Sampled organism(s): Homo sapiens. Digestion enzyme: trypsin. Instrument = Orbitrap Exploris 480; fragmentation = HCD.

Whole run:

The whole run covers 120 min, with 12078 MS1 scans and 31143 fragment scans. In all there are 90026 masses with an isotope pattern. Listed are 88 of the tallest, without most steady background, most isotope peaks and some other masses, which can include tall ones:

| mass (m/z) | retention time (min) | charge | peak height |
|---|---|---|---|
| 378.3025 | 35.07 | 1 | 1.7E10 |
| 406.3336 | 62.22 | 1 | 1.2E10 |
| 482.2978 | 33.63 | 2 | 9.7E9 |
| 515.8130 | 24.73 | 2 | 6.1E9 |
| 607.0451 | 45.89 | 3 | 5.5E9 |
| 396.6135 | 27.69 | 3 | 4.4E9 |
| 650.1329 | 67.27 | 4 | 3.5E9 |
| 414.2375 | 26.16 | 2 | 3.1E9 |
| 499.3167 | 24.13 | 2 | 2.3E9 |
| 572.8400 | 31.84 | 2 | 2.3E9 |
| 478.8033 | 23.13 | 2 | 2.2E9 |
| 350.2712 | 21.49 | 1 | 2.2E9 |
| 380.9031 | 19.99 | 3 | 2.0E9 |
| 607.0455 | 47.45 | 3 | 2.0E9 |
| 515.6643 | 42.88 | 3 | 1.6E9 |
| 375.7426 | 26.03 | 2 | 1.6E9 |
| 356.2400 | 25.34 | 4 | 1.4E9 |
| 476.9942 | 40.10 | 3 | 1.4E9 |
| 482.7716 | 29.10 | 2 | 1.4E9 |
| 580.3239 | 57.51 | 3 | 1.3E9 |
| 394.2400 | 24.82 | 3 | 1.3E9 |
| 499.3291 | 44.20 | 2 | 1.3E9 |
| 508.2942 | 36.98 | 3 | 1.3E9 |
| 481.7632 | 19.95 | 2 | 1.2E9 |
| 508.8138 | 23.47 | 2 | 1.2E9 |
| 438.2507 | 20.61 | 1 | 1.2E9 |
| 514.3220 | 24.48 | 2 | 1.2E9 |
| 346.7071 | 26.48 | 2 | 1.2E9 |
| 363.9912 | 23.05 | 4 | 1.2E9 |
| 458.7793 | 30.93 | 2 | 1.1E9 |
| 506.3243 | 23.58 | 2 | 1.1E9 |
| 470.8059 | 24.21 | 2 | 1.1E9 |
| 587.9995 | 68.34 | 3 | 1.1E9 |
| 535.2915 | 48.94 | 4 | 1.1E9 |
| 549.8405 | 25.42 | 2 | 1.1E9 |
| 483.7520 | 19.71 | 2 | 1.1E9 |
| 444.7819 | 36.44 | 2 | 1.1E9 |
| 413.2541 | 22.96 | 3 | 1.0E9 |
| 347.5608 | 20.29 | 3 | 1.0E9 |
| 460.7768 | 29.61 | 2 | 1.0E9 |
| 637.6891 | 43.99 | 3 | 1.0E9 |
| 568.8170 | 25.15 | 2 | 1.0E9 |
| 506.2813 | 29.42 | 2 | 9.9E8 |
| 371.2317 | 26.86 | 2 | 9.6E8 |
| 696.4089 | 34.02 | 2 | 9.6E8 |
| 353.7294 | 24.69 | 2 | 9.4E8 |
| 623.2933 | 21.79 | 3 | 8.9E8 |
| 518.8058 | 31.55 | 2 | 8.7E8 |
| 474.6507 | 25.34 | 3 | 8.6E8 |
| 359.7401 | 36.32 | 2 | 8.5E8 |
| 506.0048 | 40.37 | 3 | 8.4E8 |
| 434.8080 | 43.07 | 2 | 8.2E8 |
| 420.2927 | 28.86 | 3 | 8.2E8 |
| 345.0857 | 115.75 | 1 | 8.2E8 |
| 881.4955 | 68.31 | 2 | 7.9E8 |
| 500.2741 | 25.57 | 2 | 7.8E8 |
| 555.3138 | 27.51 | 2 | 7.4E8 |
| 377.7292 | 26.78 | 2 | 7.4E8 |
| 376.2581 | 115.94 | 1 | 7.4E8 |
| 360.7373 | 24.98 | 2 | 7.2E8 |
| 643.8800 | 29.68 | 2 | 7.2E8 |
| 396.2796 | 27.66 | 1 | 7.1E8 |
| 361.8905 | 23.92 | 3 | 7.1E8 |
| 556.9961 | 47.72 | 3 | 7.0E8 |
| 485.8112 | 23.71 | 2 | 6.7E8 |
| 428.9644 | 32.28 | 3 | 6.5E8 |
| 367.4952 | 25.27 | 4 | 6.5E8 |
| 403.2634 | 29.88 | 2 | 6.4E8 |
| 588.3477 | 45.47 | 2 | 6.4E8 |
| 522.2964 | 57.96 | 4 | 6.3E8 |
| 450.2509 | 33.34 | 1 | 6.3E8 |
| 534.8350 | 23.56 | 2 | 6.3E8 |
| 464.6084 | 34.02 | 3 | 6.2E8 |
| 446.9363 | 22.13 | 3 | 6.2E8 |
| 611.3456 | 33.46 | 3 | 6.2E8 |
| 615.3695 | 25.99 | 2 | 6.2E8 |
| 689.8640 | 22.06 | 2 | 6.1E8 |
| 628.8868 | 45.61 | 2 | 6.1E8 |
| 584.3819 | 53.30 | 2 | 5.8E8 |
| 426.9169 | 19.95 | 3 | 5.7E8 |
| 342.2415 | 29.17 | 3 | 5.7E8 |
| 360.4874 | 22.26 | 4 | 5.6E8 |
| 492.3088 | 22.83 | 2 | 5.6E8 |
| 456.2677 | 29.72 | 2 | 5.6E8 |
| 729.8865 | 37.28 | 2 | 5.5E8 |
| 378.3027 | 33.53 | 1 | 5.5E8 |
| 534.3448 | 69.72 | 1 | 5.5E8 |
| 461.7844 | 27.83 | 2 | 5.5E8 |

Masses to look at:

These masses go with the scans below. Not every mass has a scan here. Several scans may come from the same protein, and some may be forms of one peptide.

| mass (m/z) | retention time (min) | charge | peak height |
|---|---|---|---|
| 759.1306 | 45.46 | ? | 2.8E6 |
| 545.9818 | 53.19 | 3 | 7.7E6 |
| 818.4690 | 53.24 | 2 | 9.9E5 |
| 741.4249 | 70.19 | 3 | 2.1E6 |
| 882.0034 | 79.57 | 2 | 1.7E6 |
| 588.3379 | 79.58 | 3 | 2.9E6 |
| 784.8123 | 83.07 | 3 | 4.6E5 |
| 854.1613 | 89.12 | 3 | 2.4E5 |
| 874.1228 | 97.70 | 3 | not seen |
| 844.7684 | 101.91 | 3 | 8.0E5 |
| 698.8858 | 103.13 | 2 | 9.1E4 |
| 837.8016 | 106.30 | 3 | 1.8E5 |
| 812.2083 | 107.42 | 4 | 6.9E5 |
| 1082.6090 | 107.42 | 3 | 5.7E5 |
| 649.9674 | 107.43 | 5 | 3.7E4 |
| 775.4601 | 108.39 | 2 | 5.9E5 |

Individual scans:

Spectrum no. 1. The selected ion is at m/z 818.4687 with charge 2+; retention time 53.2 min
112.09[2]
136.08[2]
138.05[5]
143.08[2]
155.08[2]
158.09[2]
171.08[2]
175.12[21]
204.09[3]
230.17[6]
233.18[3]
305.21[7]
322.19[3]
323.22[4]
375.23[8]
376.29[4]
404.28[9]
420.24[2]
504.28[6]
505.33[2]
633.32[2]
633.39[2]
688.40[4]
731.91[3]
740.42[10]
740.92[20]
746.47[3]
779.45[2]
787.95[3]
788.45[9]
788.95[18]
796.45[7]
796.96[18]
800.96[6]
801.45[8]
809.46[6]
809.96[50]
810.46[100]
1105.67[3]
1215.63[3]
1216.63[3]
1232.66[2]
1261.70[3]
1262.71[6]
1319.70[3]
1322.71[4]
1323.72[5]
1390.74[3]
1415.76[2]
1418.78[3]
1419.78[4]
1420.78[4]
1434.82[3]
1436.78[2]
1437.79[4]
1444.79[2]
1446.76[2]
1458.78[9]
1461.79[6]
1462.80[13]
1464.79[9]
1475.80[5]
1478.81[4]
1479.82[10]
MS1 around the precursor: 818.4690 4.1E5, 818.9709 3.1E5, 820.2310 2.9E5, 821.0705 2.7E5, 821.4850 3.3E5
Peak annotations: 809.96: precursor-17^2; 175.12: y1; 404.28: b1; 375.23: y3; 305.21: whole tag; 809.46: precursor-18^2; 504.28: y4; 376.29: a1; 1261.70: b8; 1216.63: y10-17 M+1; 1215.63: y10-17; 746.47: b4; 158.09: y1-17; 1232.66: y10; 633.32: y5; 112.09: imm R-17; 633.39: b3; 1444.79: b10-17; 505.33: b2
Top candidate: (+304.21)-VTQLTREELSR
Assignment confidence: very strong

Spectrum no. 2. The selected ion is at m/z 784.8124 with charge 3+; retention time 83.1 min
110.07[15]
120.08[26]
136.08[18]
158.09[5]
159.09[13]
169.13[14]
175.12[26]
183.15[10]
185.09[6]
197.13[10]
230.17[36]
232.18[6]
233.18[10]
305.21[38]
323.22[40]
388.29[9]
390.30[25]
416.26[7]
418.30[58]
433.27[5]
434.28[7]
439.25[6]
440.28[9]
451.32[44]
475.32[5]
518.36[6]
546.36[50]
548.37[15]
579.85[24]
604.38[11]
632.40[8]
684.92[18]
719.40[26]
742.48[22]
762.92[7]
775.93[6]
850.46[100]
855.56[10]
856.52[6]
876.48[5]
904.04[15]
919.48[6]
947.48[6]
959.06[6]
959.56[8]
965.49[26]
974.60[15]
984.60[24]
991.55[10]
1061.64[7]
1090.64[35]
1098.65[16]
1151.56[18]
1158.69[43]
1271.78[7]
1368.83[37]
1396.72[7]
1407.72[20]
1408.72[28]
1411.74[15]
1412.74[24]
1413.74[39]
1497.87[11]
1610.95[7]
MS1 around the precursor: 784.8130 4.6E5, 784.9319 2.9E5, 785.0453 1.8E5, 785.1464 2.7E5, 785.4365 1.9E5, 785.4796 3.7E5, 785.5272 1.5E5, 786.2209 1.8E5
Peak annotations: 418.30: b1; 546.36: b2; 1158.69: y9; 305.21: whole tag; 1368.83: y11; 175.12: y1; 390.30: a1; 579.85: y9^2; 984.60: b6; 742.48: b4; 684.92: y11^2; 974.60: y7; 904.04: y15^2; 1497.87: y12; 855.56: b5; 959.56: y16-17^2; 1061.64: y8; 1610.95: y13; 1271.78: y10; 439.25: internal-PVLQ(+0.98); 518.36: a2; 959.06: y16-18^2; 158.09: y1-17
Top candidate: (+304.21)-LQPVLQ(+0.98)PLPSPGVGGK(+304.21)R
Assignment confidence: very strong

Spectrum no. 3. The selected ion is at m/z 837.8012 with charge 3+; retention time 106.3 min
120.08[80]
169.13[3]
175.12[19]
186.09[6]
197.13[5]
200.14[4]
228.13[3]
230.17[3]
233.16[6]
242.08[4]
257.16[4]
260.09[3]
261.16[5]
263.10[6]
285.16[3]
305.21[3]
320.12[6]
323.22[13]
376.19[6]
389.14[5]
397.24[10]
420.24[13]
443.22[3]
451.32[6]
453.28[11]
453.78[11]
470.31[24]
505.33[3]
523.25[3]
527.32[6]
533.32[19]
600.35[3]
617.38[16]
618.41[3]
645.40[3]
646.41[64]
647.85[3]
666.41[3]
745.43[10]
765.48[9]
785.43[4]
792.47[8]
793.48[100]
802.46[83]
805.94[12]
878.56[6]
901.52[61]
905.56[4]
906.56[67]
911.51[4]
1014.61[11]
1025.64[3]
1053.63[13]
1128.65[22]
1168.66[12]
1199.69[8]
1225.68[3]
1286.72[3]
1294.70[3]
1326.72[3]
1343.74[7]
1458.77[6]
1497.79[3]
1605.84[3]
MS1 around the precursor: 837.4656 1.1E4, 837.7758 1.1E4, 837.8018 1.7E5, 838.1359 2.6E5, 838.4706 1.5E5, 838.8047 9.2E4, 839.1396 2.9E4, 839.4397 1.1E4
Peak annotations: 793.48: b4; 802.46: y7; 120.08: imm F; 906.56: b5; 646.41: b3; 901.52: y8; 470.31: y4; 1128.65: y10; 533.32: b2; 175.12: y1; 617.38: y5; 1053.63: b6; 420.24: b1; 1168.66: b7; 453.28: y4-17; 1014.61: y9; 745.43: y6; 765.48: a4; 1199.69: y11; 1343.74: y13; 1458.77: y14; 263.10: internal-FD; 320.12: internal-FDG; 376.19: internal-LFD; 186.09: internal-AN; 233.16: internal-LF-28; 878.56: a5; 197.13: internal-PV; 261.16: internal-LF; 242.08: internal-DGS-18; 200.14: internal-NL-28; 257.16: y2-17; 785.43: y7-17; 505.33: a2; 228.13: internal-NL; 169.13: internal-PV-28; 600.35: y11^2; 1605.84: y15; 260.09: internal-DGS; 1025.64: a6; 1497.79: b11; 618.41: a3; 523.25: internal-FLFD; 1286.72: y12; 1294.70: b9-18; 1326.72: y13-17; 285.16: internal-VGQ; 1225.68: b8; 305.21: whole tag
Top candidate: (+304.21)-DILFLFDGSANLVGQFPVVR
Assignment confidence: very strong

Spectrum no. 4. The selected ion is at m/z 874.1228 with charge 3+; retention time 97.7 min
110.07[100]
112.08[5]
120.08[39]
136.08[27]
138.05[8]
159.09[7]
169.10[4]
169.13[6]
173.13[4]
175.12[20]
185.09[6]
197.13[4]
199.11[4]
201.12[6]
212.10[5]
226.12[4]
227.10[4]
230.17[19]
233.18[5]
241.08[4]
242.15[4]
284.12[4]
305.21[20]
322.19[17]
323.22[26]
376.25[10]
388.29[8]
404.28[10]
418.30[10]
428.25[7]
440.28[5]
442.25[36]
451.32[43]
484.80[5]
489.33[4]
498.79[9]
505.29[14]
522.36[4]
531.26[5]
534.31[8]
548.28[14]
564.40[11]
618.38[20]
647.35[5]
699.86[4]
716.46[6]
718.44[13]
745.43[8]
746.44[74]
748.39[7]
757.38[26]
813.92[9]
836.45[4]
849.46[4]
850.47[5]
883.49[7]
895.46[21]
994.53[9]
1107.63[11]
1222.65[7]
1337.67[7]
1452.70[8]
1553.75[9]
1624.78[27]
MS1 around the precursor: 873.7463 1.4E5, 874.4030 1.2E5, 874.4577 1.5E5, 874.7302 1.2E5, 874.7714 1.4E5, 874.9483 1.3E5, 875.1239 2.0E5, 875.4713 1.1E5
Peak annotations: 110.07: imm H; 746.44: b4; 120.08: imm F; 442.25: b5^2; 1624.78: y14; 757.38: b11^2; 895.46: y7; 175.12: y1; 305.21: whole tag; 618.38: b3; 322.19: y2; 505.29: b2; 548.28: y4; 718.44: a4; 1107.63: y9; 376.25: b1; 994.53: y8; 1553.75: y13; 813.92: b12^2; 498.79: b6^2; 534.31: b7^2; 1452.70: y12; 1337.67: y11; 1222.65: y10; 883.49: b5; 748.39: y6; 169.13: internal-VP-28; 201.12: internal-TV; 531.26: y4-17; 647.35: y5; 173.13: internal-TV-28; 242.15: internal-LQ; 227.10: internal-PE; 197.13: internal-VP; 699.86: b10^2; 199.11: internal-PE-28; 226.12: y3^2
Top candidate: (+304.21)-AELQHIATDDN(+0.98)LVFTVPEFR
Assignment confidence: very strong

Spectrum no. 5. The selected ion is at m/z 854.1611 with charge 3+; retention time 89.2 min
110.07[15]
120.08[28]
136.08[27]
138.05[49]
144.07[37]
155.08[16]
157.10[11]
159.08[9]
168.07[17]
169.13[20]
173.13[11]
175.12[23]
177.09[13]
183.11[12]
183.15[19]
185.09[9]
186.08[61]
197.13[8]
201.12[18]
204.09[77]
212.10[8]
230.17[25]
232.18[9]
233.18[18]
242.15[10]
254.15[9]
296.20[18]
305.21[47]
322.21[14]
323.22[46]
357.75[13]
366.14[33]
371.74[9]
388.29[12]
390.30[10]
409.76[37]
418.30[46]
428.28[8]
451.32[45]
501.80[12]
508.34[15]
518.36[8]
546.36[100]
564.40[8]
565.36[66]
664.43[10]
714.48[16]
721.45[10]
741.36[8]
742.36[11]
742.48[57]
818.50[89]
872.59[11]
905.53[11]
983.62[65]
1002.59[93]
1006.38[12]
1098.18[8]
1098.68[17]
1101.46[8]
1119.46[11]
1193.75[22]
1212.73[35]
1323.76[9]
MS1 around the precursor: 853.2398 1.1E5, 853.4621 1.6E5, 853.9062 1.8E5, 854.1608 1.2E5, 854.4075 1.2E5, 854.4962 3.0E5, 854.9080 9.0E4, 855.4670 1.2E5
Peak annotations: 546.36: b2; 1002.59: y8; 818.50: y6; 204.09: HexNAc oxonium; 565.36: y3; 983.62: b6; 186.08: HexNAc-H2O oxonium; 742.48: b4; 138.05: HexNAc fragment oxonium; 305.21: whole tag; 418.30: b1; 451.32: y1; 144.07: HexNAc fragment oxonium; 409.76: y6^2; 1212.73: y10; 366.14: HexHexNAc oxonium; 1193.75: b8; 169.13: internal-PV-28; 168.07: HexNAc-2H2O oxonium; 1098.68: Y0^2 M+1; 714.48: a4; 155.08: internal-PG; 508.34: y2; 501.80: y8^2; 157.10: internal-GV; 905.53: y7; 242.15: internal-LQ; 664.43: y4; 721.45: y5; 390.30: a1; 254.15: internal-PGV; 1323.76: y11-17; 185.09: internal-PS; 518.36: a2; 1098.18: Y0^2; 197.13: internal-PV
Top candidate: (+304.21)-LQPVLQPLPS(+365.13)PGVGGK(+304.21)
Assignment confidence: strong

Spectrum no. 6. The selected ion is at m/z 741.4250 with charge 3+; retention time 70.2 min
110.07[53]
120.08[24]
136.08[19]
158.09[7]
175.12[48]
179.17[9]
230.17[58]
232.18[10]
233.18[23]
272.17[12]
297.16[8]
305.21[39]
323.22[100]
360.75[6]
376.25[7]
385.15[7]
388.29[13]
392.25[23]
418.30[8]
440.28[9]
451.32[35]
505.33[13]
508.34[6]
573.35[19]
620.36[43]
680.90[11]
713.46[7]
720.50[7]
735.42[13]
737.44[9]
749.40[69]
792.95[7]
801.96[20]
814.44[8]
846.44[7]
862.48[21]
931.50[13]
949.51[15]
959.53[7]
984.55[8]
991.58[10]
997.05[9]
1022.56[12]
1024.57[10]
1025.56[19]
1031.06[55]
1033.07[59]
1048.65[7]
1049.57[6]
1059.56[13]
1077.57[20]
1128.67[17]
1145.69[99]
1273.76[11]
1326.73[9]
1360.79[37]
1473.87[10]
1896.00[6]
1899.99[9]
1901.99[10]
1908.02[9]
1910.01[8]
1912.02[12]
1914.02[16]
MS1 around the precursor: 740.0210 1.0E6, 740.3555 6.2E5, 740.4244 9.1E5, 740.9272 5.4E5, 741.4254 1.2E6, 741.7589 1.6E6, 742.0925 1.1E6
Peak annotations: 1145.69: y7; 749.40: b4; 175.12: y1; 620.36: b3; 305.21: whole tag; 1360.79: y9; 392.25: b1; 862.48: b5; 1077.57: b7; 801.96: y11^2; 573.35: y7^2; 1128.67: y7-17; 949.51: b6; 505.33: b2; 735.42: precursor-18^3; 931.50: b6-18; 1059.56: b7-18; 680.90: y9^2; 1273.76: y8; 1024.57: b13^2; 1473.87: y10; 737.44: y10^2; 297.16: internal-QPA; 158.09: y1-17; 1048.65: y6; 720.50: y3; 792.95: y11-18^2; 360.75: y3^2; 1049.57: a7
Top candidate: (+304.21)-SLDEISQPAQELK(+304.21)R
Assignment confidence: very strong

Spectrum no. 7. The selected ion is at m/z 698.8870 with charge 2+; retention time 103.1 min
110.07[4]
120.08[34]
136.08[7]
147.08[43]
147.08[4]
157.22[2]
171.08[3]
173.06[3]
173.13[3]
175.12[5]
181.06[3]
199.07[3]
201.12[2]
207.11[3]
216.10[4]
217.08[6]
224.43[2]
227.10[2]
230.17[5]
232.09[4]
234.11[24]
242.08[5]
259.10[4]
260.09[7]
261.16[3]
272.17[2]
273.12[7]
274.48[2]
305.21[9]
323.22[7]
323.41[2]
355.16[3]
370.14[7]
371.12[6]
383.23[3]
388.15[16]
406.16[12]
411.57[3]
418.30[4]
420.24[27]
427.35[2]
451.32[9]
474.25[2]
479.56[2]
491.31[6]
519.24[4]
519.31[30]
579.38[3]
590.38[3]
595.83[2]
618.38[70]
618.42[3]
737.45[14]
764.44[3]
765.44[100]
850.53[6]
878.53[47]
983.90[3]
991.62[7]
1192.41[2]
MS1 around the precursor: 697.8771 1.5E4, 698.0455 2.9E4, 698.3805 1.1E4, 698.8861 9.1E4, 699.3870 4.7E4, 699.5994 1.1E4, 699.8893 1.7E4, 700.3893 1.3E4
Peak annotations: 765.44: b4; 618.38: b3; 878.53: b5; 147.08: y1; 120.08: imm F; 519.31: b2; 420.24: b1; 234.11: y2; 388.15: y4-18; 737.45: a4; 406.16: y4; 305.21: whole tag; 991.62: b6; 260.09: internal-DGS; 273.12: y3-18; 217.08: y2-17; 850.53: a5; 491.31: a2; 242.08: internal-DGS-18; 519.24: y5; 216.10: y2-18; 590.38: a3; 261.16: internal-FL; 173.06: internal-DG
Top candidate: (+304.21)-DVVFLIDGSQ
Assignment confidence: very strong

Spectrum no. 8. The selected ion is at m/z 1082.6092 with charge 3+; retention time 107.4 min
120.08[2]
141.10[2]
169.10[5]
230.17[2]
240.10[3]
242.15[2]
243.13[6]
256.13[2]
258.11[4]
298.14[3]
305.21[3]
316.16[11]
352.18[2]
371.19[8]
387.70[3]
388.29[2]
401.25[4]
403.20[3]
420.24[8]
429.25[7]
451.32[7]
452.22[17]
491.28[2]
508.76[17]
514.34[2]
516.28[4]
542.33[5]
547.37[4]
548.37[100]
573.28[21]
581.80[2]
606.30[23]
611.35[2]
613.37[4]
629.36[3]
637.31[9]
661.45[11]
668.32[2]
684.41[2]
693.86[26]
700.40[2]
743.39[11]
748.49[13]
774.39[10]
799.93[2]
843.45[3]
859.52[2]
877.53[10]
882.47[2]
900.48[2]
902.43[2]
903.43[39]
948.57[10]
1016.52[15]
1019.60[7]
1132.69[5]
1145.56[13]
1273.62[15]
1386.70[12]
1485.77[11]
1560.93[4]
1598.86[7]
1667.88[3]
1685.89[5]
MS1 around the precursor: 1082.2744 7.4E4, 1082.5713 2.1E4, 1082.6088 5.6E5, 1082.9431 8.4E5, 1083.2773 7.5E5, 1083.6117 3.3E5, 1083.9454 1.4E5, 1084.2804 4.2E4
Peak annotations: 548.37: y2; 903.43: b6; 606.30: b3; 1016.52: b7; 1273.62: b9; 748.49: y4; 1145.56: b8; 1386.70: b10; 316.16: internal-PAF; 1485.77: b11; 661.45: y3; 774.39: b5; 948.57: y6; 877.53: y5; 371.19: internal-LEQ; 420.24: b1; 1019.60: y7; 451.32: y1; 1598.86: b12; 429.25: internal-PAFI; 243.13: internal-EL; 542.33: internal-PAFIL; 169.10: internal-PA; 1132.69: y8; 1685.89: b13; 258.11: internal-EQ; 613.37: internal-PAFILA; 1560.93: y12; 240.10: internal-EQ-18; 403.20: internal-SPAF; 305.21: whole tag; 1667.88: b13-18; 298.14: internal-PAE; 491.28: b2; 668.32: internal-PAELEQ; 256.13: internal-SPA; 859.52: y5-18; 141.10: internal-PA-28; 120.08: imm F; 242.15: internal-QI
Top candidate: (+304.21)-N(+0.98)ADPAELEQIVLSPAFILAAESLPK(+304.21)
Assignment confidence: very strong

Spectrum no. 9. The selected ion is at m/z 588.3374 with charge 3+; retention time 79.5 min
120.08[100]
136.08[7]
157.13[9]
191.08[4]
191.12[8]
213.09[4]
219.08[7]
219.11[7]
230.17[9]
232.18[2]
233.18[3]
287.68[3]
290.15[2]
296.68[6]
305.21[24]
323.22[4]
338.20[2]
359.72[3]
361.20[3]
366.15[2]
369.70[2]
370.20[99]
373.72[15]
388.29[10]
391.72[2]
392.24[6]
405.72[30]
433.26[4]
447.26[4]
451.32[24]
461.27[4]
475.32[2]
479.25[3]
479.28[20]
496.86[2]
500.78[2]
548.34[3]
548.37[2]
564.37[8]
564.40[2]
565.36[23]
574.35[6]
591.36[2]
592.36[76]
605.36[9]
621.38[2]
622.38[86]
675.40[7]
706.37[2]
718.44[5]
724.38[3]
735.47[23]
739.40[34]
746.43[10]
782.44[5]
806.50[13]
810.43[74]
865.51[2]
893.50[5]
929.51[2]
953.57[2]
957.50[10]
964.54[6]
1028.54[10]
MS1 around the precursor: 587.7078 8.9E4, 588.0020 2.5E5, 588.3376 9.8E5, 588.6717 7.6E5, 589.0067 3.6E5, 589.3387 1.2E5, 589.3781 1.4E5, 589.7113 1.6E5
Peak annotations: 120.08: imm F; 622.38: y3; 592.36: b3; 810.43: b5; 739.40: b4; 451.32: y1; 305.21: whole tag; 565.36: y2; 735.47: y4; 479.28: b2; 806.50: y5; 746.43: b5-64; 957.50: b6; 1028.54: b7; 605.36: y3-17; 191.12: internal-AF-28; 564.37: a3; 219.11: internal-AF; 675.40: b4-64; 219.08: internal-M(+15.99)A; 574.35: b3-18; 392.24: b1; 964.54: b7-64; 782.44: a5; 893.50: b6-64; 718.44: y4-17; 191.08: internal-M(+15.99)A-28; 461.27: b2-18; 359.72: y4-17^2; 548.34: y2-17; 929.51: a6; 290.15: internal-AFA; 366.15: internal-M(+15.99)AF; 953.57: y6
Top candidate: (+304.21)-SSIM(+15.99)AFAIGNK(+304.21)
Assignment confidence: very strong

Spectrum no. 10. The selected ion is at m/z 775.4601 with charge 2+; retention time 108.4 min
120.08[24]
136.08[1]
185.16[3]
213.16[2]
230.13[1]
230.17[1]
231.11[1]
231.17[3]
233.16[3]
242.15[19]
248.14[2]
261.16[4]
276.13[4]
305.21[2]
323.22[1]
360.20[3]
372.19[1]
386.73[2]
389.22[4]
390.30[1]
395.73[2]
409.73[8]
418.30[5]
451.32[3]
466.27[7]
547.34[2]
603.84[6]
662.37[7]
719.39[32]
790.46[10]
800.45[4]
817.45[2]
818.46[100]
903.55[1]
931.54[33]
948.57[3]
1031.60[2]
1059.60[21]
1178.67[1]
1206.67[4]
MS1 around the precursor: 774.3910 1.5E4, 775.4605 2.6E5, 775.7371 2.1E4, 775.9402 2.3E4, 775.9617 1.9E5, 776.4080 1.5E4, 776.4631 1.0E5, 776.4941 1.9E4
Peak annotations: 818.46: b5; 931.54: b6; 719.39: b4; 120.08: imm F; 1059.60: b7; 242.15: internal-LQ; 790.46: a5; 662.37: b3; 418.30: b1; 389.22: internal-LQF; 1206.67: b8; 800.45: b5-18; 261.16: internal-FL; 276.13: internal-QF; 231.17: y2; 233.16: internal-FL-28; 547.34: b2; 248.14: internal-QF-28; 305.21: whole tag; 213.16: y2-18; 1031.60: a7; 390.30: a1; 903.55: a6; 1178.67: a8
Top candidate: (+304.21)-IEDGVLQFLVL
Assignment confidence: very strong

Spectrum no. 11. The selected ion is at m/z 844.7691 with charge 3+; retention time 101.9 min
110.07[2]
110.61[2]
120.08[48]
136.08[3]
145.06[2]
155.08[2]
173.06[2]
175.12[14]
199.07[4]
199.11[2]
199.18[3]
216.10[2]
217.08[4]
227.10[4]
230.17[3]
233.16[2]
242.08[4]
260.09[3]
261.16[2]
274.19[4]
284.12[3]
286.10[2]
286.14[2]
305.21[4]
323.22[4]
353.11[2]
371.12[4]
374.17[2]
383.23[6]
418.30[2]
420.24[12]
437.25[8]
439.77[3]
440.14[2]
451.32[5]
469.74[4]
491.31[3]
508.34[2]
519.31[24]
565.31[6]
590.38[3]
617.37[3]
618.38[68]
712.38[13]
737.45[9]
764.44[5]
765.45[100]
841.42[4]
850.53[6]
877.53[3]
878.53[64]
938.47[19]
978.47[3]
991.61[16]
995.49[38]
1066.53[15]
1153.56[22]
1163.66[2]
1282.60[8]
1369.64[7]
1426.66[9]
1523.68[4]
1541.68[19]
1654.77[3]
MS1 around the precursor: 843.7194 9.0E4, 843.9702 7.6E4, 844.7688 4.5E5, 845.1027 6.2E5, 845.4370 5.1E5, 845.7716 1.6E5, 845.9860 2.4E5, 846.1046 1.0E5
Against scan 7, the neutral mass is about 1135.53 Da heavier. The peaks in common include that scan's b1, b2, b3, b4, b5 and b6. Shifted by that mass: scan 7's y1 to 1282.60 (y11 here), y2 to 1369.64 (y12 here), y4 to 1541.68 (y14 here), y5 to 1654.77 (y15 here).
Peak annotations: 765.45: b4; 618.38: b3; 878.53: b5; 120.08: imm F; 995.49: y8; 519.31: b2; 1153.56: y10; 938.47: y7; 1541.68: y14; 991.61: b6; 1066.53: y9; 175.12: y1; 712.38: y5; 420.24: b1; 1426.66: y13; 737.45: a4; 437.25: y3; 1282.60: y11; 1369.64: y12; 850.53: a5; 565.31: y4; 199.07: internal-SQ(+0.98)-18; 1523.68: y14-18; 227.10: internal-PE; 274.19: y2; 242.08: internal-DGS-18; 841.42: y6; 217.08: internal-SQ(+0.98); 305.21: whole tag; 469.74: y7^2; 590.38: a3; 284.12: internal-GPE; 136.08: imm Y; 1654.77: y15; 260.09: internal-DGS; 491.31: a2; 978.47: y8-17; 216.10: internal-SAG; 374.17: internal-PEF; 155.08: internal-GP; 233.16: internal-FL-28; 261.16: internal-FL; 173.06: internal-DG; 199.11: internal-PE-28; 1163.66: b8; 145.06: internal-GS; 286.14: internal-IDG
Top candidate: (+304.21)-DVVFLIDGSQ(+0.98)SAGPEFQYVR
Assignment confidence: very strong

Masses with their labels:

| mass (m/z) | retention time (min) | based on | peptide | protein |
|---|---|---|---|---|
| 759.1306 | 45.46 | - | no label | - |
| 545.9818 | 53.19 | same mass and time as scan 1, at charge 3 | (+304.21)-VTQLTREELSR | COL6A3 |
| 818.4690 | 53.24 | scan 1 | (+304.21)-VTQLTREELSR | COL6A3 |
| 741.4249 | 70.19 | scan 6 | (+304.21)-SLDEISQPAQELK(+304.21)R | COL6A3 |
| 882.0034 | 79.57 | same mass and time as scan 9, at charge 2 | (+304.21)-SSIM(+15.99)AFAIGNK(+304.21) | COL6A3 |
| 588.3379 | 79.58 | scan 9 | (+304.21)-SSIM(+15.99)AFAIGNK(+304.21) | COL6A3 |
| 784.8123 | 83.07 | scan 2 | (+304.21)-LQPVLQ(+0.98)PLPSPGVGGK(+304.21)R | COL6A3 |
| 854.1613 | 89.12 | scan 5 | (+304.21)-LQPVLQPLPS(+365.13)PGVGGK(+304.21) | COL6A3 |
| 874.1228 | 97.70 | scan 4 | (+304.21)-AELQHIATDDN(+0.98)LVFTVPEFR | COL6A3 |
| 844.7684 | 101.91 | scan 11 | (+304.21)-DVVFLIDGSQ(+0.98)SAGPEFQYVR | COL6A3 |
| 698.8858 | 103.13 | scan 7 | (+304.21)-DVVFLIDGSQ | COL6A3 |
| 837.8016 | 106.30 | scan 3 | (+304.21)-DILFLFDGSANLVGQFPVVR | COL6A3 |
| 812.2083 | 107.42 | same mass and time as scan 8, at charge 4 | (+304.21)-N(+0.98)ADPAELEQIVLSPAFILAAESLPK(+304.21) | COL6A3 |
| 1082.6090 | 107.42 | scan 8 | (+304.21)-N(+0.98)ADPAELEQIVLSPAFILAAESLPK(+304.21) | COL6A3 |
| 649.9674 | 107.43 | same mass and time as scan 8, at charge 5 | (+304.21)-N(+0.98)ADPAELEQIVLSPAFILAAESLPK(+304.21) | COL6A3 |
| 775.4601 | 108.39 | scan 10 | (+304.21)-IEDGVLQFLVL | COL6A3 |

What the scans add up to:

- Scans 1, 2, 3, 4, 5, 6, 7, 8, 9, 10 and 11: 11 peptides of Collagen alpha-3(VI) chain (COL6A3, P12111). These scans cover residues 387-406, 561-585, 837-856, 936-946, 977-1001 and 1205-1252 of its 3177 residues.